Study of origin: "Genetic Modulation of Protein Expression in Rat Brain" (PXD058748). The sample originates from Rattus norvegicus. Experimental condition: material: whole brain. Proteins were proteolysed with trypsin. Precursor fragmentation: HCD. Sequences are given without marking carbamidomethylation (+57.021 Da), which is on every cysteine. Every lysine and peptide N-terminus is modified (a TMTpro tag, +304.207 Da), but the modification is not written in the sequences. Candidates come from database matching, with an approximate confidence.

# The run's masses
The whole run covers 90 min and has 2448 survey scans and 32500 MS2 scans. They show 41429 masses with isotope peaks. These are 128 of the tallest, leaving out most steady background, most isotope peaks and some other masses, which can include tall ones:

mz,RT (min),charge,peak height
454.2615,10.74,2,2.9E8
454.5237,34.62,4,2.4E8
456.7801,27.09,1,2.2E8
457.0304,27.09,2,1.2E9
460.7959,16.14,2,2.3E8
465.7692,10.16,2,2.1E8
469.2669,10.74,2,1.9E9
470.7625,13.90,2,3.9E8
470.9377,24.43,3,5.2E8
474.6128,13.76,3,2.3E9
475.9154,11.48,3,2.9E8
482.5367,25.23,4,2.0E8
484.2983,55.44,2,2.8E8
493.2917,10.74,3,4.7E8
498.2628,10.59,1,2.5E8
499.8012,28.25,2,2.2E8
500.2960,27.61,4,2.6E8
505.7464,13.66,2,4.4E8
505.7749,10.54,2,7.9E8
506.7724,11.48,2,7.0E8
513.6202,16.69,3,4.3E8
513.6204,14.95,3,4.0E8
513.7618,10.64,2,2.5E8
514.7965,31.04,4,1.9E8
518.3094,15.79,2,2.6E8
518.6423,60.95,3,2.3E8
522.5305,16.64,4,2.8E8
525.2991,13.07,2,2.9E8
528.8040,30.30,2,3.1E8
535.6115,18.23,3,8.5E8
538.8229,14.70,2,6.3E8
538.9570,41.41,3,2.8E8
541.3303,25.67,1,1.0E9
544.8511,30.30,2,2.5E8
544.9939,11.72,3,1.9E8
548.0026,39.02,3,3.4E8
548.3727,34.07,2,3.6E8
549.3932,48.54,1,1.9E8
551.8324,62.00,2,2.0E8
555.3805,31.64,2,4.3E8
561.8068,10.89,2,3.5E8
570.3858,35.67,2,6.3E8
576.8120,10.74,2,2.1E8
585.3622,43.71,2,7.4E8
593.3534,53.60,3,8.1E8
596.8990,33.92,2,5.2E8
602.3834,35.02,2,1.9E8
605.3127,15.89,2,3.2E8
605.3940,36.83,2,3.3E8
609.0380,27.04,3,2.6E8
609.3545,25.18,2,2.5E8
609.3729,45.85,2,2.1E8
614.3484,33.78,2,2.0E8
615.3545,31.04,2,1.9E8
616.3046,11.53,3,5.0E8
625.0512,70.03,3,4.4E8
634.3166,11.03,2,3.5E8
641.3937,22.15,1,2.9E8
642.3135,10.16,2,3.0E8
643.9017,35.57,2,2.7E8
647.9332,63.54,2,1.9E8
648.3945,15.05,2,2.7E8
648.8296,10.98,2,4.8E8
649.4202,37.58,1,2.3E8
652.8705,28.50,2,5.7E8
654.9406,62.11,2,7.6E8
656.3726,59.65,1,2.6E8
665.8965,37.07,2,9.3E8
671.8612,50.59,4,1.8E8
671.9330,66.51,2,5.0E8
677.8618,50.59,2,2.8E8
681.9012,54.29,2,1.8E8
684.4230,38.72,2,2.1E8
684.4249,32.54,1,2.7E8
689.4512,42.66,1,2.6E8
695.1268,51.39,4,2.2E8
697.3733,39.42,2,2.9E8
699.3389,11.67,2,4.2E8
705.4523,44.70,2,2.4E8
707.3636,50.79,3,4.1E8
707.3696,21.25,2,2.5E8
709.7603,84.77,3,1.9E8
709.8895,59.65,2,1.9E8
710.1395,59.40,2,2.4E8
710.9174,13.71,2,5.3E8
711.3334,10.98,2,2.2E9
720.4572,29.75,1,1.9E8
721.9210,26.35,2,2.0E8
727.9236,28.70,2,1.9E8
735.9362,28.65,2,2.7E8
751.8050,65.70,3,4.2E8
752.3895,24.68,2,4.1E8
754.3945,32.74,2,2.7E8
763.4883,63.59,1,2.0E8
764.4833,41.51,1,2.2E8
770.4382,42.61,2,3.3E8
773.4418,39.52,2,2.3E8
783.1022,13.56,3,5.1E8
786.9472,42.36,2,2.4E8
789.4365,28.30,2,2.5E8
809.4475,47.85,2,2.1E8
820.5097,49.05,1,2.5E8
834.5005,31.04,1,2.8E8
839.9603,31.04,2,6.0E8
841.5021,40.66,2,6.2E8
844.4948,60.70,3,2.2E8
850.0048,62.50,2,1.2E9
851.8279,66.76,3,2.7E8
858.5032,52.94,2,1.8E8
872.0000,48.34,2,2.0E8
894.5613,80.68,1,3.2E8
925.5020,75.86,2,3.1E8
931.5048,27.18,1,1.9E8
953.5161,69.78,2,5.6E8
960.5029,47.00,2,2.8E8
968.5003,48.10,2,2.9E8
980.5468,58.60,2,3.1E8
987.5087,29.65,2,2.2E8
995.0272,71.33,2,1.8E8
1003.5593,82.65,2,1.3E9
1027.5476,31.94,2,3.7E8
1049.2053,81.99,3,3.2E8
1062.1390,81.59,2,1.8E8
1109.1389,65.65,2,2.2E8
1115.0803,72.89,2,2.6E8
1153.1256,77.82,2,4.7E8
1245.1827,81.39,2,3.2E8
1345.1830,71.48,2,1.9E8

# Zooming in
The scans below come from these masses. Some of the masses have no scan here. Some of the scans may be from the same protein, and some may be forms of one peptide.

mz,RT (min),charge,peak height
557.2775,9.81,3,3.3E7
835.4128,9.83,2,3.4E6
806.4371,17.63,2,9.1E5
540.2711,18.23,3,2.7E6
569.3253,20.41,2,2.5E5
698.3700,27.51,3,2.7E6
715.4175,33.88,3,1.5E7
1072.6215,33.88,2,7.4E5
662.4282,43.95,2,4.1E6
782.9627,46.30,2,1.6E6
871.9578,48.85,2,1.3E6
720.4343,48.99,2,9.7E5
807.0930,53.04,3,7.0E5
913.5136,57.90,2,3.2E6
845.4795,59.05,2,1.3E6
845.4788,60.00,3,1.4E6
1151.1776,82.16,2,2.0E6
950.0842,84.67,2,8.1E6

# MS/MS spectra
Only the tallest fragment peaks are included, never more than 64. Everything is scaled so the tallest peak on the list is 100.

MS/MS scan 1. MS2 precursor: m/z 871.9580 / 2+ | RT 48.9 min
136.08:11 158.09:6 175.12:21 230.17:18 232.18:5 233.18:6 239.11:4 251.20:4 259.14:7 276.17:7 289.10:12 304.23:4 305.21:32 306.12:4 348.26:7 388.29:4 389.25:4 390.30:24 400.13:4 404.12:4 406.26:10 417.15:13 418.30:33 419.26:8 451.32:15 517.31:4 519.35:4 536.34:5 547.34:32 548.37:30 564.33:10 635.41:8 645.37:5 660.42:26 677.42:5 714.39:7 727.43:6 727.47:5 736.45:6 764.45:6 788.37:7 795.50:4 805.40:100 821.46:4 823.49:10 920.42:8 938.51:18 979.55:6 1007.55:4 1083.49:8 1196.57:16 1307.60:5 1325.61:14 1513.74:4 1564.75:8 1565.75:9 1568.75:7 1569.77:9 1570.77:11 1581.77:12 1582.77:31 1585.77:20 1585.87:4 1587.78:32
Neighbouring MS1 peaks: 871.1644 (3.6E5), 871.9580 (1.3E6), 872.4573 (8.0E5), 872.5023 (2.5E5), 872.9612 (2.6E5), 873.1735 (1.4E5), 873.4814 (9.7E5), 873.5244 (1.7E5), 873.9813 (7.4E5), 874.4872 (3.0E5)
Fragment annotation:
- 175.12: y1 +R
- 276.17: y2 +T
- 389.25: y3 +I
- 517.31: y4 +Q
- 645.37: y5 +Q
- 805.40: y6 +C
- 920.42: y7 +D
- 1083.49: y8 +Y
- 1196.57: y9 +L
- 1325.61: y10 +E
- 418.30: b1 +I
- 547.34: b2 +E
- 660.42: b3 +L
- 823.49: b4 +Y
- 938.51: b5 +D
- 158.09: y1-NH3
- 259.14: y2-NH3
- 788.37: y6-NH3
- 1307.60: y10-H2O
- 390.30: a1
- 519.35: a2
- 795.50: a4
- 289.10: int(CQ)
- 404.12: int(DCQ)
- 417.15: int(CQQ)
- 136.08: immonium Y
- 305.21: tag ion
Shortlist:
1. IELYDCQQITR (prob. 99%)
Source protein: F-box and leucine-rich repeat protein 20 (Fbxl20, A0ABK0LPF2)

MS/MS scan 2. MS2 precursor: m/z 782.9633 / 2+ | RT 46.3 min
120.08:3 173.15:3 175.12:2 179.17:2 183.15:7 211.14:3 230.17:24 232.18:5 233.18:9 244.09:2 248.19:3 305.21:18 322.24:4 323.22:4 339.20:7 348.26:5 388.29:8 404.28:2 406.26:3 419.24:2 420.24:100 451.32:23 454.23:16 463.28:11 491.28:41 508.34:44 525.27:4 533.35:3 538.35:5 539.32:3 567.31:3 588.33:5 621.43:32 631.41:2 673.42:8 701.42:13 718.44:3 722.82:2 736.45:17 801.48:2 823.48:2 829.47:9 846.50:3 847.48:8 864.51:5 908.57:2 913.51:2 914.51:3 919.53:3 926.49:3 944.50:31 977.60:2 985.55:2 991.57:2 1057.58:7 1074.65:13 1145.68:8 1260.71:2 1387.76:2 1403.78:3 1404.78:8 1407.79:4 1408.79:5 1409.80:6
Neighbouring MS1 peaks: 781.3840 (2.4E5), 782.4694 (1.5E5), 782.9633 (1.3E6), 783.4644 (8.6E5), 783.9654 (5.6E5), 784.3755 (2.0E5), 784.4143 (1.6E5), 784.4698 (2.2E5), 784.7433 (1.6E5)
Fragment annotation:
- 451.32: y1 +K
- 508.34: y2 +G
- 621.43: y3 +I
- 736.45: y4 +D
- 864.51: y5 +Q
- 977.60: y6 +L
- 1074.65: y7 +P
- 1145.68: y8 +A
- 420.24: b1 +D
- 491.28: b2 +A
- 588.33: b3 +P
- 701.42: b4 +L
- 829.47: b5 +Q
- 944.50: b6 +D
- 1057.58: b7 +I
- 718.44: y4-H2O
- 846.50: y5-H2O
- 847.48: y5-NH3
- 926.49: b6-H2O
- 463.28: a2
- 673.42: a4
- 801.48: a5
- 183.15: int(PL-CO)
- 211.14: int(PL)
- 244.09: int(QD)
- 339.20: int(PLQ)
- 454.23: int(PLQD)
- 567.31: int(PLQDI)
- 305.21: tag ion
Shortlist:
1. DAPLQDIGK (prob. 99%)
Source protein: RNA-binding protein NOB1 (Nob1, Q6VEU1)

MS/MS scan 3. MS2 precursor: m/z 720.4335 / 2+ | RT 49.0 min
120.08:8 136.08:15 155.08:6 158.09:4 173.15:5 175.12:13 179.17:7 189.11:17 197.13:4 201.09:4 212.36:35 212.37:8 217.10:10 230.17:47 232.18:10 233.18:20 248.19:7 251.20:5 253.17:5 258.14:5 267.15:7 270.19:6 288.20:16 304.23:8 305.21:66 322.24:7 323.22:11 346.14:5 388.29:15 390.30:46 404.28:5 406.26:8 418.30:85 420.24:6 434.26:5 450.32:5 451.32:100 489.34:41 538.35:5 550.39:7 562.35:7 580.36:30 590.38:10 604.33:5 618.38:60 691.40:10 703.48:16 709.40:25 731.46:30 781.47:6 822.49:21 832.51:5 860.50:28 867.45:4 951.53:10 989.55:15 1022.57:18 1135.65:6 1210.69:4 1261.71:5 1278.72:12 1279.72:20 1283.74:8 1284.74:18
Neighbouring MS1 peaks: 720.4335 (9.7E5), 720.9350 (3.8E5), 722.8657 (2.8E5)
Fragment annotation:
- 451.32: y1 +K
- 580.36: y2 +E
- 709.40: y3 +E
- 822.49: y4 +I
- 951.53: y5 +E
- 1022.57: y6 +A
- 418.30: b1 +L
- 489.34: b2 +A
- 618.38: b3 +E
- 731.46: b4 +I
- 860.50: b5 +E
- 989.55: b6 +E
- 562.35: y2-H2O
- 691.40: y3-H2O
- 390.30: a1
- 590.38: a3
- 832.51: a5
- 201.09: int(AE)
- 305.21: tag ion
Shortlist:
1. LAEIEEK (prob. 45%)
2. IAELEEK (prob. 45%)
3. LAELEEK (prob. 10%)
Source protein: a variant or close relative of Kinesin-like protein (Kif3a, A0A8I6AP89)

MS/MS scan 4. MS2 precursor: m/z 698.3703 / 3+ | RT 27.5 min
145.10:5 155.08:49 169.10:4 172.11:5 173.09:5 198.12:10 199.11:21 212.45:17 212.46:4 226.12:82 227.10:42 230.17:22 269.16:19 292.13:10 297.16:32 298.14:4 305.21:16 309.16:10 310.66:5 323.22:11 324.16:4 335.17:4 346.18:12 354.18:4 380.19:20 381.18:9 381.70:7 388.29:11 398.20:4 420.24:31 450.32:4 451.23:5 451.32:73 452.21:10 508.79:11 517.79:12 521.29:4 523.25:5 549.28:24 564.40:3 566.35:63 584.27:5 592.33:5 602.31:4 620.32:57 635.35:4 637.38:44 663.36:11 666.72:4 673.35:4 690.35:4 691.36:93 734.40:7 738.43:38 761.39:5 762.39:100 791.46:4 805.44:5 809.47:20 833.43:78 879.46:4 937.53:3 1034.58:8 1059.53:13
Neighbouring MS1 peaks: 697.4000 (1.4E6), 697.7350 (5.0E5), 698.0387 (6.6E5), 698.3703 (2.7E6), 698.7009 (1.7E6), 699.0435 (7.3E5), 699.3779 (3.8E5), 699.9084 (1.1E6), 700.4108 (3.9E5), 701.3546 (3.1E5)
Fragment annotation:
- 451.32: y1 +K
- 566.35: y2 +D
- 637.38: y3 +A
- 738.43: y4 +T
- 809.47: y5 +A
- 937.53: y7 +GA
- 1034.58: y8 +P
- 517.79: y8^2
- 420.24: b1 +D
- 549.28: b2 +E
- 620.32: b3 +A
- 691.36: b4 +A
- 762.39: b5 +A
- 833.43: b6 +A
- 1059.53: b8 +PE
- 791.46: y5-H2O
- 508.79: y8-H2O^2
- 602.31: b3-H2O
- 673.35: b4-H2O
- 521.29: a2
- 592.33: a3
- 663.36: a4
- 734.40: a5
- 805.44: a6
- 145.10: int(AT-CO)
- 155.08: int(PG)
- 169.10: int(AP)
- 173.09: int(AT)
- 199.11: int(PE-CO)
- 226.12: int(PGA)
- 227.10: int(PE)
- 297.16: int(PGAA)
- 298.14: int(APE)
- 324.16: int(PEP)
- 381.18: int(PEPG)
- 398.20: int(PGAAT)
- 452.21: int(PEPGA)
- 523.25: int(PEPGAA)
- 305.21: tag ion
Shortlist:
1. DEAAAAPEPGAATADK (prob. 99%)
Source protein: Myristoylated alanine-rich C-kinase substrate (Marcks, P30009)

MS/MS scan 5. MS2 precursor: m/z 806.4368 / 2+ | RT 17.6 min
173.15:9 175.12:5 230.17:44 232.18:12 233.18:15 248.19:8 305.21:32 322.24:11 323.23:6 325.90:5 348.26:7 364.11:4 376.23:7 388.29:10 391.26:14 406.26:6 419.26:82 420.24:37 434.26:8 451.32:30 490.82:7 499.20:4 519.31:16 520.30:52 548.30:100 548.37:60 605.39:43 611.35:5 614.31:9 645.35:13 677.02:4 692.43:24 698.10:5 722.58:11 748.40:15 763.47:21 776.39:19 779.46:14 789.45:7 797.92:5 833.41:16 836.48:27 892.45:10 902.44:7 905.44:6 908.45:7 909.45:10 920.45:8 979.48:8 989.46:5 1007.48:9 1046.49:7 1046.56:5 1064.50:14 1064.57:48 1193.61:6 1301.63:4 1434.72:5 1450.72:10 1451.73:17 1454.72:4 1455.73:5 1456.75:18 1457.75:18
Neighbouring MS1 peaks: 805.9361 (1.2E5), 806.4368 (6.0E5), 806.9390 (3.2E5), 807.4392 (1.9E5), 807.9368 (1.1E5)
Fragment annotation:
- 451.32: y1 +K
- 548.37: y2 +P
- 605.39: y3 +G
- 692.43: y4 +S
- 779.46: y5 +S
- 836.48: y6 +G
- 1064.57: y8 +PM
- 1193.61: y9 +E
- 419.26: b1 +N
- 548.30: b2 +E
- 645.35: b3 +P
- 776.39: b4 +M
- 833.41: b5 +G
- 920.45: b6 +S
- 1007.48: b7 +S
- 1064.50: b8 +G
- 1046.56: y8-H2O
- 902.44: b6-H2O
- 989.46: b7-H2O
- 1046.49: b8-H2O
- 391.26: a1
- 520.30: a2
- 748.40: a4
- 892.45: a6
- 979.48: a7
- 797.92: p-NH3^2
- 305.21: tag ion
Shortlist:
1. NEPMGSSGPK (prob. 99%)
Source protein: Transmembrane protein 132B (Tmem132b, A0A0G2K3D9)

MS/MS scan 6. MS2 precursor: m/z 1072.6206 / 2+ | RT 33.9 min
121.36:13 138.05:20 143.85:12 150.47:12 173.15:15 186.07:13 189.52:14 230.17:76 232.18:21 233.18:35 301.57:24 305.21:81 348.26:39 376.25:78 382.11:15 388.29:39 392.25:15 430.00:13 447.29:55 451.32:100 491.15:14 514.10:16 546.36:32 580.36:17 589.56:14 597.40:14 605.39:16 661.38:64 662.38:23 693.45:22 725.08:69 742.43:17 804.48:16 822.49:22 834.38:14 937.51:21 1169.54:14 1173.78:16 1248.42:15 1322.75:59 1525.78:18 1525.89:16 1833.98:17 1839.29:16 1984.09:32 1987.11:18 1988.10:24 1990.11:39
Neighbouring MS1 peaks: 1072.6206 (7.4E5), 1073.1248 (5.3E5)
Fragment annotation:
- 451.32: y1 +K
- 580.36: y2 +E
- 693.45: y3 +L
- 822.49: y4 +E
- 937.51: y5 +D
- 742.43: y7^2 +NK
- 376.25: b1 +A
- 447.29: b2 +A
- 546.36: b3 +V
- 661.38: b4 +D
- 1322.75: b7 +NKD
- 804.48: y4-H2O
- 348.26: a1
- 662.38: int(DNK)
- 305.21: tag ion
Shortlist:
1. AAVDNKDELEK (prob. 99%)
Source protein: Receptor-type tyrosine-protein phosphatase N2 (Ptprn2, Q63475)

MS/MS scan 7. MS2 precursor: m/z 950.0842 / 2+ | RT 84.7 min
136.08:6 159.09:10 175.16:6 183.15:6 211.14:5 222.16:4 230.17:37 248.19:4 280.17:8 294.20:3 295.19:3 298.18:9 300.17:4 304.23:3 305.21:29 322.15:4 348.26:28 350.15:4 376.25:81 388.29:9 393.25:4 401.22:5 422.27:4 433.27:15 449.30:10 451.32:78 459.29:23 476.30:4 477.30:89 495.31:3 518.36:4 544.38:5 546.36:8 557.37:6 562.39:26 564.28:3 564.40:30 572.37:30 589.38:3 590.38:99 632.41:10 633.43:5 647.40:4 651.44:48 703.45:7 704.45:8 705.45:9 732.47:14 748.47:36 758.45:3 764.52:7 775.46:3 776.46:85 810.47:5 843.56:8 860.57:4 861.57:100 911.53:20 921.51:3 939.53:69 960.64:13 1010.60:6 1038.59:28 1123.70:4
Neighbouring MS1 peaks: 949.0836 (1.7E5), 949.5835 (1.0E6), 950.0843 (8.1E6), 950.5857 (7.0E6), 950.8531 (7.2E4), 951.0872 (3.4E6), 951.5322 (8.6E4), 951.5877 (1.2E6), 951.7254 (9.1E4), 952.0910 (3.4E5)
Fragment annotation:
- 451.32: y1 +K
- 564.40: y2 +L
- 651.44: y3 +S
- 764.52: y4 +L
- 861.57: y5 +P
- 960.64: y6 +V
- 1123.70: y7 +Y
- 376.25: b1 +A
- 477.30: b2 +T
- 590.38: b3 +L
- 776.46: b4 +W
- 939.53: b5 +Y
- 1038.59: b6 +V
- 633.43: y3-H2O
- 843.56: y5-H2O
- 459.29: b2-H2O
- 572.37: b3-H2O
- 758.45: b4-H2O
- 921.51: b5-H2O
- 348.26: a1
- 449.30: a2
- 562.39: a3
- 748.47: a4
- 911.53: a5
- 1010.60: a6
- 183.15: int(PL-CO)
- 211.14: int(PL)
- 280.17: int(PLS-H2O)
- 298.18: int(PLS)
- 300.17: int(LW)
- 322.15: int(WY-CO)
- 350.15: int(WY)
- 401.22: int(TLW)
- 564.28: int(TLWY)
- 136.08: immonium Y
- 159.09: immonium W
- 305.21: tag ion
Shortlist:
1. ATLWYVPLSLK (prob. 99%)
Source protein: Cytosolic acyl coenzyme A thioester hydrolase (Acot7, Q64559)

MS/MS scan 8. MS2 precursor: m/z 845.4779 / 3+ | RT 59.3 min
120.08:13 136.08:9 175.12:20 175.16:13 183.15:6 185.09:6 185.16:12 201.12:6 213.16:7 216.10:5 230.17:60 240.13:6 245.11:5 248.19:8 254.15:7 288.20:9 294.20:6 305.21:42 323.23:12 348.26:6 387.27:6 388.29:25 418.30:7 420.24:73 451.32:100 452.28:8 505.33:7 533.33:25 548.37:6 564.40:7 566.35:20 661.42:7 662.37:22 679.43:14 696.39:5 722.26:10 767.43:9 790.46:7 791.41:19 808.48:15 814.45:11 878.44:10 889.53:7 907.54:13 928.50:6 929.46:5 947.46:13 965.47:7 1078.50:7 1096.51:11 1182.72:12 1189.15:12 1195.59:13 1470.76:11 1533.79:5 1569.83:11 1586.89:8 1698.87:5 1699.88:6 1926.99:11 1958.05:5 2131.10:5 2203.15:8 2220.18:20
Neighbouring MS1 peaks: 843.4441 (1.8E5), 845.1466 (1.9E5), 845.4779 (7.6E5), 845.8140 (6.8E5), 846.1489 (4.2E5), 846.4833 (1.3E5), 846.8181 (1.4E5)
Fragment annotation:
- 451.32: y1 +K
- 566.35: y2 +D
- 679.43: y3 +L
- 808.48: y4 +E
- 907.54: y5 +V
- 420.24: b1 +D
- 533.33: b2 +I
- 662.37: b3 +E
- 791.41: b4 +E
- 878.44: b5 +S
- 965.47: b6 +S
- 1096.51: b7 +M
- 1195.59: b8 +V
- 814.45: b9^2 +K
- 928.50: b11^2 +VE
- 661.42: y3-H2O
- 790.46: y4-H2O
- 889.53: y5-H2O
- 947.46: b6-H2O
- 1078.50: b7-H2O
- 505.33: a2
- 305.21: tag ion
Shortlist:
1. DIEESSMVKVELDK (prob. 99%)
Source protein: Neurofilament medium polypeptide (Nefm, P12839)

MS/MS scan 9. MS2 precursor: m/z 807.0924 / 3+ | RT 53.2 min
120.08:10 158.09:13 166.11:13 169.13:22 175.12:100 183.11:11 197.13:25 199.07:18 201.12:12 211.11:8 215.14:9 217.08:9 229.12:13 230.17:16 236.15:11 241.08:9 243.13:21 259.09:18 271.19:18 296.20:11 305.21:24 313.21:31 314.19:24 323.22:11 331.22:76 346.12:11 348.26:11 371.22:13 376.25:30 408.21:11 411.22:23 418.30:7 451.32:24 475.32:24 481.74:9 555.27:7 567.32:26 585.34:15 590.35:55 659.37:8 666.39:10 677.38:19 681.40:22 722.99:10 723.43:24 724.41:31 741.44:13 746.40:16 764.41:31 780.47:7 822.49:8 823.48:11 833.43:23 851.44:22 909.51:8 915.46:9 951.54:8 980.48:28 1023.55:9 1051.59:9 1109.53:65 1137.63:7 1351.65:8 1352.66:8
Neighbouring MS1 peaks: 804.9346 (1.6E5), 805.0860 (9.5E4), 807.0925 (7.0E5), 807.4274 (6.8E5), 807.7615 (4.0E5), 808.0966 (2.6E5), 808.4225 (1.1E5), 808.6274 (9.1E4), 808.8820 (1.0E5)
Fragment annotation:
- 175.12: y1 +R
- 331.22: y2 +R
- 166.11: y2^2
- 741.44: y6
- 371.22: y6^2
- 915.46: y16^2
- 376.25: b1 +A
- 475.32: b2 +V
- 590.35: b3 +D
- 677.38: b4 +S
- 764.41: b5 +S
- 851.44: b6 +S
- 980.48: b7 +E
- 1109.53: b8 +E
- 1351.65: b10 +IE
- 158.09: y1-NH3
- 313.21: y2-H2O
- 314.19: y2-NH3
- 723.43: y6-H2O
- 724.41: y6-NH3
- 822.49: y7-H2O
- 823.48: y7-NH3
- 951.54: y8-H2O
- 1051.59: y9-NH3
- 659.37: b4-H2O
- 746.40: b5-H2O
- 833.43: b6-H2O
- 348.26: a1
- 169.13: int(VP-CO)
- 197.13: int(VP)
- 199.07: int(SE-H2O)
- 201.12: int(EV-CO)
- 211.11: int(EV-H2O)
- 215.14: int(EI-CO)
- 217.08: int(SE)
- 229.12: int(EV)
- 241.08: int(EE-H2O)
- 243.13: int(EI)
- 259.09: int(EE)
- 296.20: int(VPV)
- 346.12: int(SEE)
- 411.22: int(PVVD)
- 567.32: int(PVVDR)
- 305.21: tag ion
- 1352.66: b10 13C
Shortlist:
1. AVDSSSEEIEVEVPVVDRR (prob. 99%)
Source protein: Family with sequence similarity 169, member A (Fam169a, A0A8I6G2A6)

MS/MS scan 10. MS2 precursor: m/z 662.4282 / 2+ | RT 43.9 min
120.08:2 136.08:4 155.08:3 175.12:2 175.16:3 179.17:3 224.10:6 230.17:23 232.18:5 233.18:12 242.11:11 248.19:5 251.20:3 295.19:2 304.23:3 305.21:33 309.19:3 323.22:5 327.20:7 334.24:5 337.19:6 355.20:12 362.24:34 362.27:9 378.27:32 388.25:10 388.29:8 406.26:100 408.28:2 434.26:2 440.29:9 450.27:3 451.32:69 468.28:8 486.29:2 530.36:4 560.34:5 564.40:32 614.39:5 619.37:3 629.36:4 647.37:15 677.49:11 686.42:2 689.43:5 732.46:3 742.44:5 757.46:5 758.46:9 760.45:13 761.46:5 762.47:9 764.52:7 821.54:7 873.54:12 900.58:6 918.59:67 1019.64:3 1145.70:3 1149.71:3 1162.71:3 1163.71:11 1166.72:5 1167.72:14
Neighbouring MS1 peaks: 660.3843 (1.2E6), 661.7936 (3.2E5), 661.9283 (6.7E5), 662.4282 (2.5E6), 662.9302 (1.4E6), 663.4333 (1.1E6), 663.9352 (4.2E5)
Fragment annotation:
- 451.32: y1 +K
- 564.40: y2 +L
- 677.49: y3 +L
- 764.52: y4 +S
- 821.54: y5 +G
- 918.59: y6 +P
- 406.26: b1 +T
- 560.34: b3 +PG
- 647.37: b4 +S
- 760.45: b5 +L
- 873.54: b6 +L
- 900.58: y6-H2O
- 629.36: b4-H2O
- 742.44: b5-H2O
- 378.27: a1
- 619.37: a4
- 732.46: a5
- 155.08: int(PG)
- 224.10: int(PGS-H2O)
- 242.11: int(PGS)
- 355.20: int(PGSL)
- 468.28: int(PGSLL)
- 305.21: tag ion
Shortlist:
1. TPGSLLK (prob. 99%)
Source protein: APC membrane recruitment protein 2 (Amer2, A0A0G2JWK6)

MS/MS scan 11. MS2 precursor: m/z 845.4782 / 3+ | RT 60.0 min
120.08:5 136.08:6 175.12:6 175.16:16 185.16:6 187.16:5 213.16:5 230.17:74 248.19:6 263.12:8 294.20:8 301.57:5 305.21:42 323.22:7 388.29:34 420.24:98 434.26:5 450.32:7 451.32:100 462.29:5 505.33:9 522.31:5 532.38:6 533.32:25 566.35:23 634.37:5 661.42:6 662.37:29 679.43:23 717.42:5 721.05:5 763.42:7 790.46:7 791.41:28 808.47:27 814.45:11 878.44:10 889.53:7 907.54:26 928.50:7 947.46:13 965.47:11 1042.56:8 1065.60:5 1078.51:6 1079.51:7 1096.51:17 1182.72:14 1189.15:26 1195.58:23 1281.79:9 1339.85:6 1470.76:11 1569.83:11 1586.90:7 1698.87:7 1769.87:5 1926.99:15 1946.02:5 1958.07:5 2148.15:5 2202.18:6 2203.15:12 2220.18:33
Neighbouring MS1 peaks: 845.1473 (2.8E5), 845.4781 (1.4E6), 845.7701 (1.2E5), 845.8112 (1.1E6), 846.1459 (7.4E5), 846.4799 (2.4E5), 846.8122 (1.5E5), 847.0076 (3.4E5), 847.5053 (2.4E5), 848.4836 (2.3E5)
Same precursor as scan 8. Shared peaks include scan 8's b8, b9^2, b11^2, y1, y2, y3, y4 and y5.
Fragment annotation:
- 451.32: y1 +K
- 566.35: y2 +D
- 679.43: y3 +L
- 808.47: y4 +E
- 907.54: y5 +V
- 1339.85: y6 +K
- 420.24: b1 +D
- 533.32: b2 +I
- 662.37: b3 +E
- 791.41: b4 +E
- 878.44: b5 +S
- 965.47: b6 +S
- 1096.51: b7 +M
- 1195.58: b8 +V
- 814.45: b9^2 +K
- 928.50: b11^2 +VE
- 1042.56: b13^2 +LD
- 661.42: y3-H2O
- 790.46: y4-H2O
- 889.53: y5-H2O
- 947.46: b6-H2O
- 1078.51: b7-H2O
- 505.33: a2
- 634.37: a3
- 763.42: a4
- 532.38: int(VK)
- 305.21: tag ion
- 1079.51: b7-H2O 13C
Shortlist:
1. DIEESSMVKVELDK (prob. 99%)
Source protein: Neurofilament medium polypeptide (Nefm, P12839)

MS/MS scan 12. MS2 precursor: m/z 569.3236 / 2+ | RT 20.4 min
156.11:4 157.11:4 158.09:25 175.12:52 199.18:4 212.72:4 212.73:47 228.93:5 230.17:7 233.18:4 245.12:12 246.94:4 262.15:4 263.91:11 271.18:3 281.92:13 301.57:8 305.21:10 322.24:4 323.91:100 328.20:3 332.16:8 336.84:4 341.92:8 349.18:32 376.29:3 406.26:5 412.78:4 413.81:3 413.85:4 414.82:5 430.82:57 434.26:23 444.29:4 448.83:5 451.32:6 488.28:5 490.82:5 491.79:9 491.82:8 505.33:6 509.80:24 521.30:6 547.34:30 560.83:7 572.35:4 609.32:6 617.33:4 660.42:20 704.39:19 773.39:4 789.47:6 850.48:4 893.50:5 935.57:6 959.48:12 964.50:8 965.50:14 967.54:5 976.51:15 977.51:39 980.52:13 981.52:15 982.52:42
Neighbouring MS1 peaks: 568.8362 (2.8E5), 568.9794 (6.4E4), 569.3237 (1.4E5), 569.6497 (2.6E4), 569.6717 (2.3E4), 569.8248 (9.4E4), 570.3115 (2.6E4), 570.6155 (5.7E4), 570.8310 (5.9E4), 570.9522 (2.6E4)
Fragment annotation:
- 175.12: y1 +R
- 262.15: y2 +S
- 349.18: y3 +S
- 704.39: y6 +LIE
- 434.26: b1 +E
- 547.34: b2 +L
- 660.42: b3 +I
- 789.47: b4 +E
- 157.11: y1-H2O
- 158.09: y1-NH3
- 245.12: y2-NH3
- 332.16: y3-NH3
- 406.26: a1
- 305.21: tag ion
Shortlist:
1. ELIESSR (prob. 99%)
Source protein: Microtubule-actin cross-linking factor 1 (Macf1, D3ZHV2)

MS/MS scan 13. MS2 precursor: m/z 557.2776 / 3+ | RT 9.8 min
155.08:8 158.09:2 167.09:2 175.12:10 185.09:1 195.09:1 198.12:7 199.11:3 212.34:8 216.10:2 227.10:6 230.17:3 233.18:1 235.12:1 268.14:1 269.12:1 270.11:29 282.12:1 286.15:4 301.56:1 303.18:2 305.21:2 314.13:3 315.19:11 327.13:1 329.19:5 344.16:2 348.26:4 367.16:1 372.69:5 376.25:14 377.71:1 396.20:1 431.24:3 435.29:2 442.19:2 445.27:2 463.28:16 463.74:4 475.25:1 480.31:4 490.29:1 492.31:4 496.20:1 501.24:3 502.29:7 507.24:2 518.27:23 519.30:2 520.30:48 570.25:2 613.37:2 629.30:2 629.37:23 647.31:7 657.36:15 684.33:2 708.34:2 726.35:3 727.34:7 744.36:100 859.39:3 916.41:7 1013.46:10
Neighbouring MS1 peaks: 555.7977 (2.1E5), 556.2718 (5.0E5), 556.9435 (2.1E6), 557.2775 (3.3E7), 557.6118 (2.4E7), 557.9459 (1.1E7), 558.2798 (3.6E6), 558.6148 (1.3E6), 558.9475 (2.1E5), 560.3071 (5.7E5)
Fragment annotation:
- 175.12: y1 +R
- 303.18: y2 +Q
- 431.24: y3 +Q
- 518.27: y4 +S
- 647.31: y5 +E
- 744.36: y6 +P
- 372.69: y6^2
- 859.39: y7 +D
- 916.41: y8 +G
- 1013.46: y9 +P
- 507.24: y9^2
- 376.25: b1 +A
- 463.28: b2 +S
- 520.30: b3 +G
- 657.36: b4 +H
- 329.19: b4^2
- 377.71: b5^2 +P
- 463.74: b7^2 +GD
- 684.33: b11^2
- 158.09: y1-NH3
- 286.15: y2-NH3
- 501.24: y4-NH3
- 629.30: y5-H2O
- 726.35: y6-H2O
- 727.34: y6-NH3
- 445.27: b2-H2O
- 502.29: b3-H2O
- 348.26: a1
- 435.29: a2
- 492.31: a3
- 629.37: a4
- 155.08: int(PG)
- 167.09: int(GH-CO)
- 195.09: int(GH)
- 199.11: int(PE-CO)
- 216.10: int(SQ)
- 227.10: int(PE)
- 235.12: int(HP)
- 270.11: int(PGD)
- 282.12: int(SGH)
- 314.13: int(PES)
- 344.16: int(SQQ)
- 367.16: int(PGDP)
- 442.19: int(PESQ)
- 496.20: int(PGDPE)
- 570.25: int(PESQQ)
- 305.21: tag ion
Shortlist:
1. ASGHPGDPESQQR (prob. 99%)
Source protein: Talin 1 (Tln1, G3V852)

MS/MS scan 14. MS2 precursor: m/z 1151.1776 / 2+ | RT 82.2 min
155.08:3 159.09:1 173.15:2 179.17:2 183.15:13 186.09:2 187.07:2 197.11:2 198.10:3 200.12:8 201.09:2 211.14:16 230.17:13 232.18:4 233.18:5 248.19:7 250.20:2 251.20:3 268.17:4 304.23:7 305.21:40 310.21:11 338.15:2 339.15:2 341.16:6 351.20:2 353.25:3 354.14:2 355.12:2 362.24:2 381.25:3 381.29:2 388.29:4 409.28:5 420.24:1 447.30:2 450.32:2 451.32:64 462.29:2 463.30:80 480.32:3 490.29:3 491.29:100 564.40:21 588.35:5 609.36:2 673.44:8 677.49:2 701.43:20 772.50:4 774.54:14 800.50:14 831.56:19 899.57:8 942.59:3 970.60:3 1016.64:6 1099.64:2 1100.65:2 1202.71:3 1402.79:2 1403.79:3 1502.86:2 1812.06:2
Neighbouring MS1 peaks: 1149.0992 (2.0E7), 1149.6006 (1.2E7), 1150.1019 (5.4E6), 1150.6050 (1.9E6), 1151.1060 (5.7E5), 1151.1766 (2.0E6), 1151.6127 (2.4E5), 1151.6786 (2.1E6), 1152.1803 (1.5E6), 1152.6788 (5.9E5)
Fragment annotation:
- 451.32: y1 +K
- 564.40: y2 +I
- 677.49: y3 +L
- 774.54: y4 +P
- 831.56: y5 +G
- 1016.64: y7 +GQ
- 1202.71: y9 +GE
- 1402.79: y11 +AE
- 491.29: b1 +W
- 588.35: b2 +P
- 701.43: b3 +I
- 800.50: b4 +V
- 899.57: b5 +V
- 970.60: b6 +A
- 1099.64: b7 +E
- 942.59: y6-NH3
- 463.30: a1
- 673.44: a3
- 772.50: a4
- 155.08: int(GP)
- 183.15: int(PI-CO)
- 186.09: int(GQ)
- 187.07: int(EG)
- 201.09: int(AE)
- 211.14: int(PI)
- 268.17: int(GPL)
- 310.21: int(PIV)
- 381.25: int(GPLI)
- 409.28: int(PIVV)
- 480.32: int(PIVVA)
- 609.36: int(PIVVAE)
- 159.09: immonium W
- 305.21: tag ion
- 1403.79: y11 13C
Shortlist:
1. WPIVVAEGEGQGPLIK (prob. 99%)
Source protein: Transmembrane protein 132B (Tmem132b, A0A0G2K3D9)

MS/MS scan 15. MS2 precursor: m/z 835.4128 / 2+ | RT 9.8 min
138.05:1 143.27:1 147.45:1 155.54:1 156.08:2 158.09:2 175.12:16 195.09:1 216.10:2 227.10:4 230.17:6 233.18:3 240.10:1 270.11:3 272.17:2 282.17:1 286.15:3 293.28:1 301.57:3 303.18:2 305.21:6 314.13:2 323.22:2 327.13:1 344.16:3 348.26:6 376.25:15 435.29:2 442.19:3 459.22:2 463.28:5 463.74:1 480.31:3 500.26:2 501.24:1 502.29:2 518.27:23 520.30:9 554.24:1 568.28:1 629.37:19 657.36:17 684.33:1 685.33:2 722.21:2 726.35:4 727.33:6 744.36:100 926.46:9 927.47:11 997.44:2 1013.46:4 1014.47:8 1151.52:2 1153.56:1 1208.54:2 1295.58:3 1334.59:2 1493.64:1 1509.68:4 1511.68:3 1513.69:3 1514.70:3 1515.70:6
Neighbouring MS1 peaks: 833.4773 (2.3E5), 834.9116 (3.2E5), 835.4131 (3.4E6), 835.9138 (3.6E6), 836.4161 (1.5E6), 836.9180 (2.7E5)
The same neutral mass as scan 13, in a different charge state and at about the same time. The peaks in common include that scan's b4, b7^2, b11^2, y1, y2, y4, y6 and y9.
Fragment annotation:
- 175.12: y1 +R
- 303.18: y2 +Q
- 518.27: y4 +SQ
- 744.36: y6 +PE
- 1013.46: y9 +PGD
- 376.25: b1 +A
- 463.28: b2 +S
- 520.30: b3 +G
- 657.36: b4 +H
- 926.46: b7 +PGD
- 463.74: b7^2
- 684.33: b11^2
- 158.09: y1-NH3
- 286.15: y2-NH3
- 500.26: y4-H2O
- 501.24: y4-NH3
- 726.35: y6-H2O
- 727.33: y6-NH3
- 502.29: b3-H2O
- 348.26: a1
- 435.29: a2
- 629.37: a4
- 195.09: int(GH)
- 216.10: int(SQ)
- 227.10: int(PE)
- 270.11: int(PGD)
- 314.13: int(PES)
- 344.16: int(SQQ)
- 442.19: int(PESQ)
- 305.21: tag ion
Shortlist:
1. ASGHPGDPESQQR (prob. 99%)
Source protein: Talin 1 (Tln1, G3V852)

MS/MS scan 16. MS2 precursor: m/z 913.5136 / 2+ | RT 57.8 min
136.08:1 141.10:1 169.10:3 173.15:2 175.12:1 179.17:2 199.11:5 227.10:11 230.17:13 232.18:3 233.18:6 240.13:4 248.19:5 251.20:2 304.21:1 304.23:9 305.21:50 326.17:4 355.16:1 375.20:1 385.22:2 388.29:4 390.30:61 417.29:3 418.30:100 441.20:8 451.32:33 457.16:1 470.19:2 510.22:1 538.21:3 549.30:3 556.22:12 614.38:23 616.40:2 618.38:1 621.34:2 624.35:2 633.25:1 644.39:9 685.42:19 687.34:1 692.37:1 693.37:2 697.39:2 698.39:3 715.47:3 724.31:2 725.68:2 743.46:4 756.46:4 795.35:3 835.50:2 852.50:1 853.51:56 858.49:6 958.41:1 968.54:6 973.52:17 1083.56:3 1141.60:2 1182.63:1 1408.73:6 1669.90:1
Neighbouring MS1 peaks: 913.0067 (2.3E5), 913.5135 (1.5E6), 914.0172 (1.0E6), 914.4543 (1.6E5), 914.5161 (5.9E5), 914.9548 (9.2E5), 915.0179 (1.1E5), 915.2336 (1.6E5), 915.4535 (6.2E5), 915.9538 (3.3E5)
Fragment annotation:
- 451.32: y1 +K
- 614.38: y2 +Y
- 685.42: y3 +A
- 756.46: y4 +A
- 853.51: y5 +P
- 968.54: y6 +D
- 1083.56: y7 +D
- 1182.63: y8 +V
- 1408.73: y10 +PE
- 418.30: b1 +L
- 644.39: b3 +PE
- 743.46: b4 +V
- 858.49: b5 +D
- 973.52: b6 +D
- 1141.60: b8 +PA
- 390.30: a1
- 616.40: a3
- 715.47: a4
- 141.10: int(PA-CO)
- 169.10: int(PA)
- 199.11: int(PE-CO)
- 227.10: int(PE)
- 240.13: int(PAA)
- 326.17: int(PEV)
- 355.16: int(DPAA)
- 441.20: int(PEVD)
- 556.22: int(PEVDD)
- 136.08: immonium Y
- 305.21: tag ion
Shortlist:
1. LPEVDDPAAYK (prob. 99%)
Source protein: Receptor-type tyrosine-protein phosphatase N2 (Ptprn2, Q63475)

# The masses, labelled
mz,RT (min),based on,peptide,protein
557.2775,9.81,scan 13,ASGHPGDPESQQR,Tln1
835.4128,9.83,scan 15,ASGHPGDPESQQR,Tln1
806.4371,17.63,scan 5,NEPMGSSGPK,Tmem132b
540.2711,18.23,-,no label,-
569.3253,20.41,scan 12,ELIESSR,Macf1
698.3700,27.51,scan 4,DEAAAAPEPGAATADK,Marcks
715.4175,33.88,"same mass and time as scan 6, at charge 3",AAVDNKDELEK,Ptprn2
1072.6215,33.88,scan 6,AAVDNKDELEK,Ptprn2
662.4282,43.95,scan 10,TPGSLLK,Amer2
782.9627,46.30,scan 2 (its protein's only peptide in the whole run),DAPLQDIGK,Nob1 (rests on one peptide)
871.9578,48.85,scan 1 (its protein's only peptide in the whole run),IELYDCQQITR,Fbxl20 (rests on one peptide)
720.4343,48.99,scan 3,LAEIEEK (I or L uncertain),a variant or close relative of Kif3a
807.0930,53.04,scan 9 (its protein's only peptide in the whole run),AVDSSSEEIEVEVPVVDRR,Fam169a (rests on one peptide)
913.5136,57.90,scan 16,LPEVDDPAAYK,Ptprn2
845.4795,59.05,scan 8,DIEESSMVKVELDK,Nefm
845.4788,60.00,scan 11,DIEESSMVKVELDK,Nefm
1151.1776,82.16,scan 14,WPIVVAEGEGQGPLIK,Tmem132b
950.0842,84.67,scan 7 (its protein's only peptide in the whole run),ATLWYVPLSLK,Acot7 (rests on one peptide)

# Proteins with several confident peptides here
- Scans 5 and 14: 2 peptides of Transmembrane protein 132B (Tmem132b, A0A0G2K3D9). These scans cover residues 748-763 and 1011-1020 of its 1078 residues.
- Scans 6 and 16: 2 peptides of Receptor-type tyrosine-protein phosphatase N2 (Ptprn2, Q63475). These scans cover residues 368-378 and 562-572 of its 1004 residues.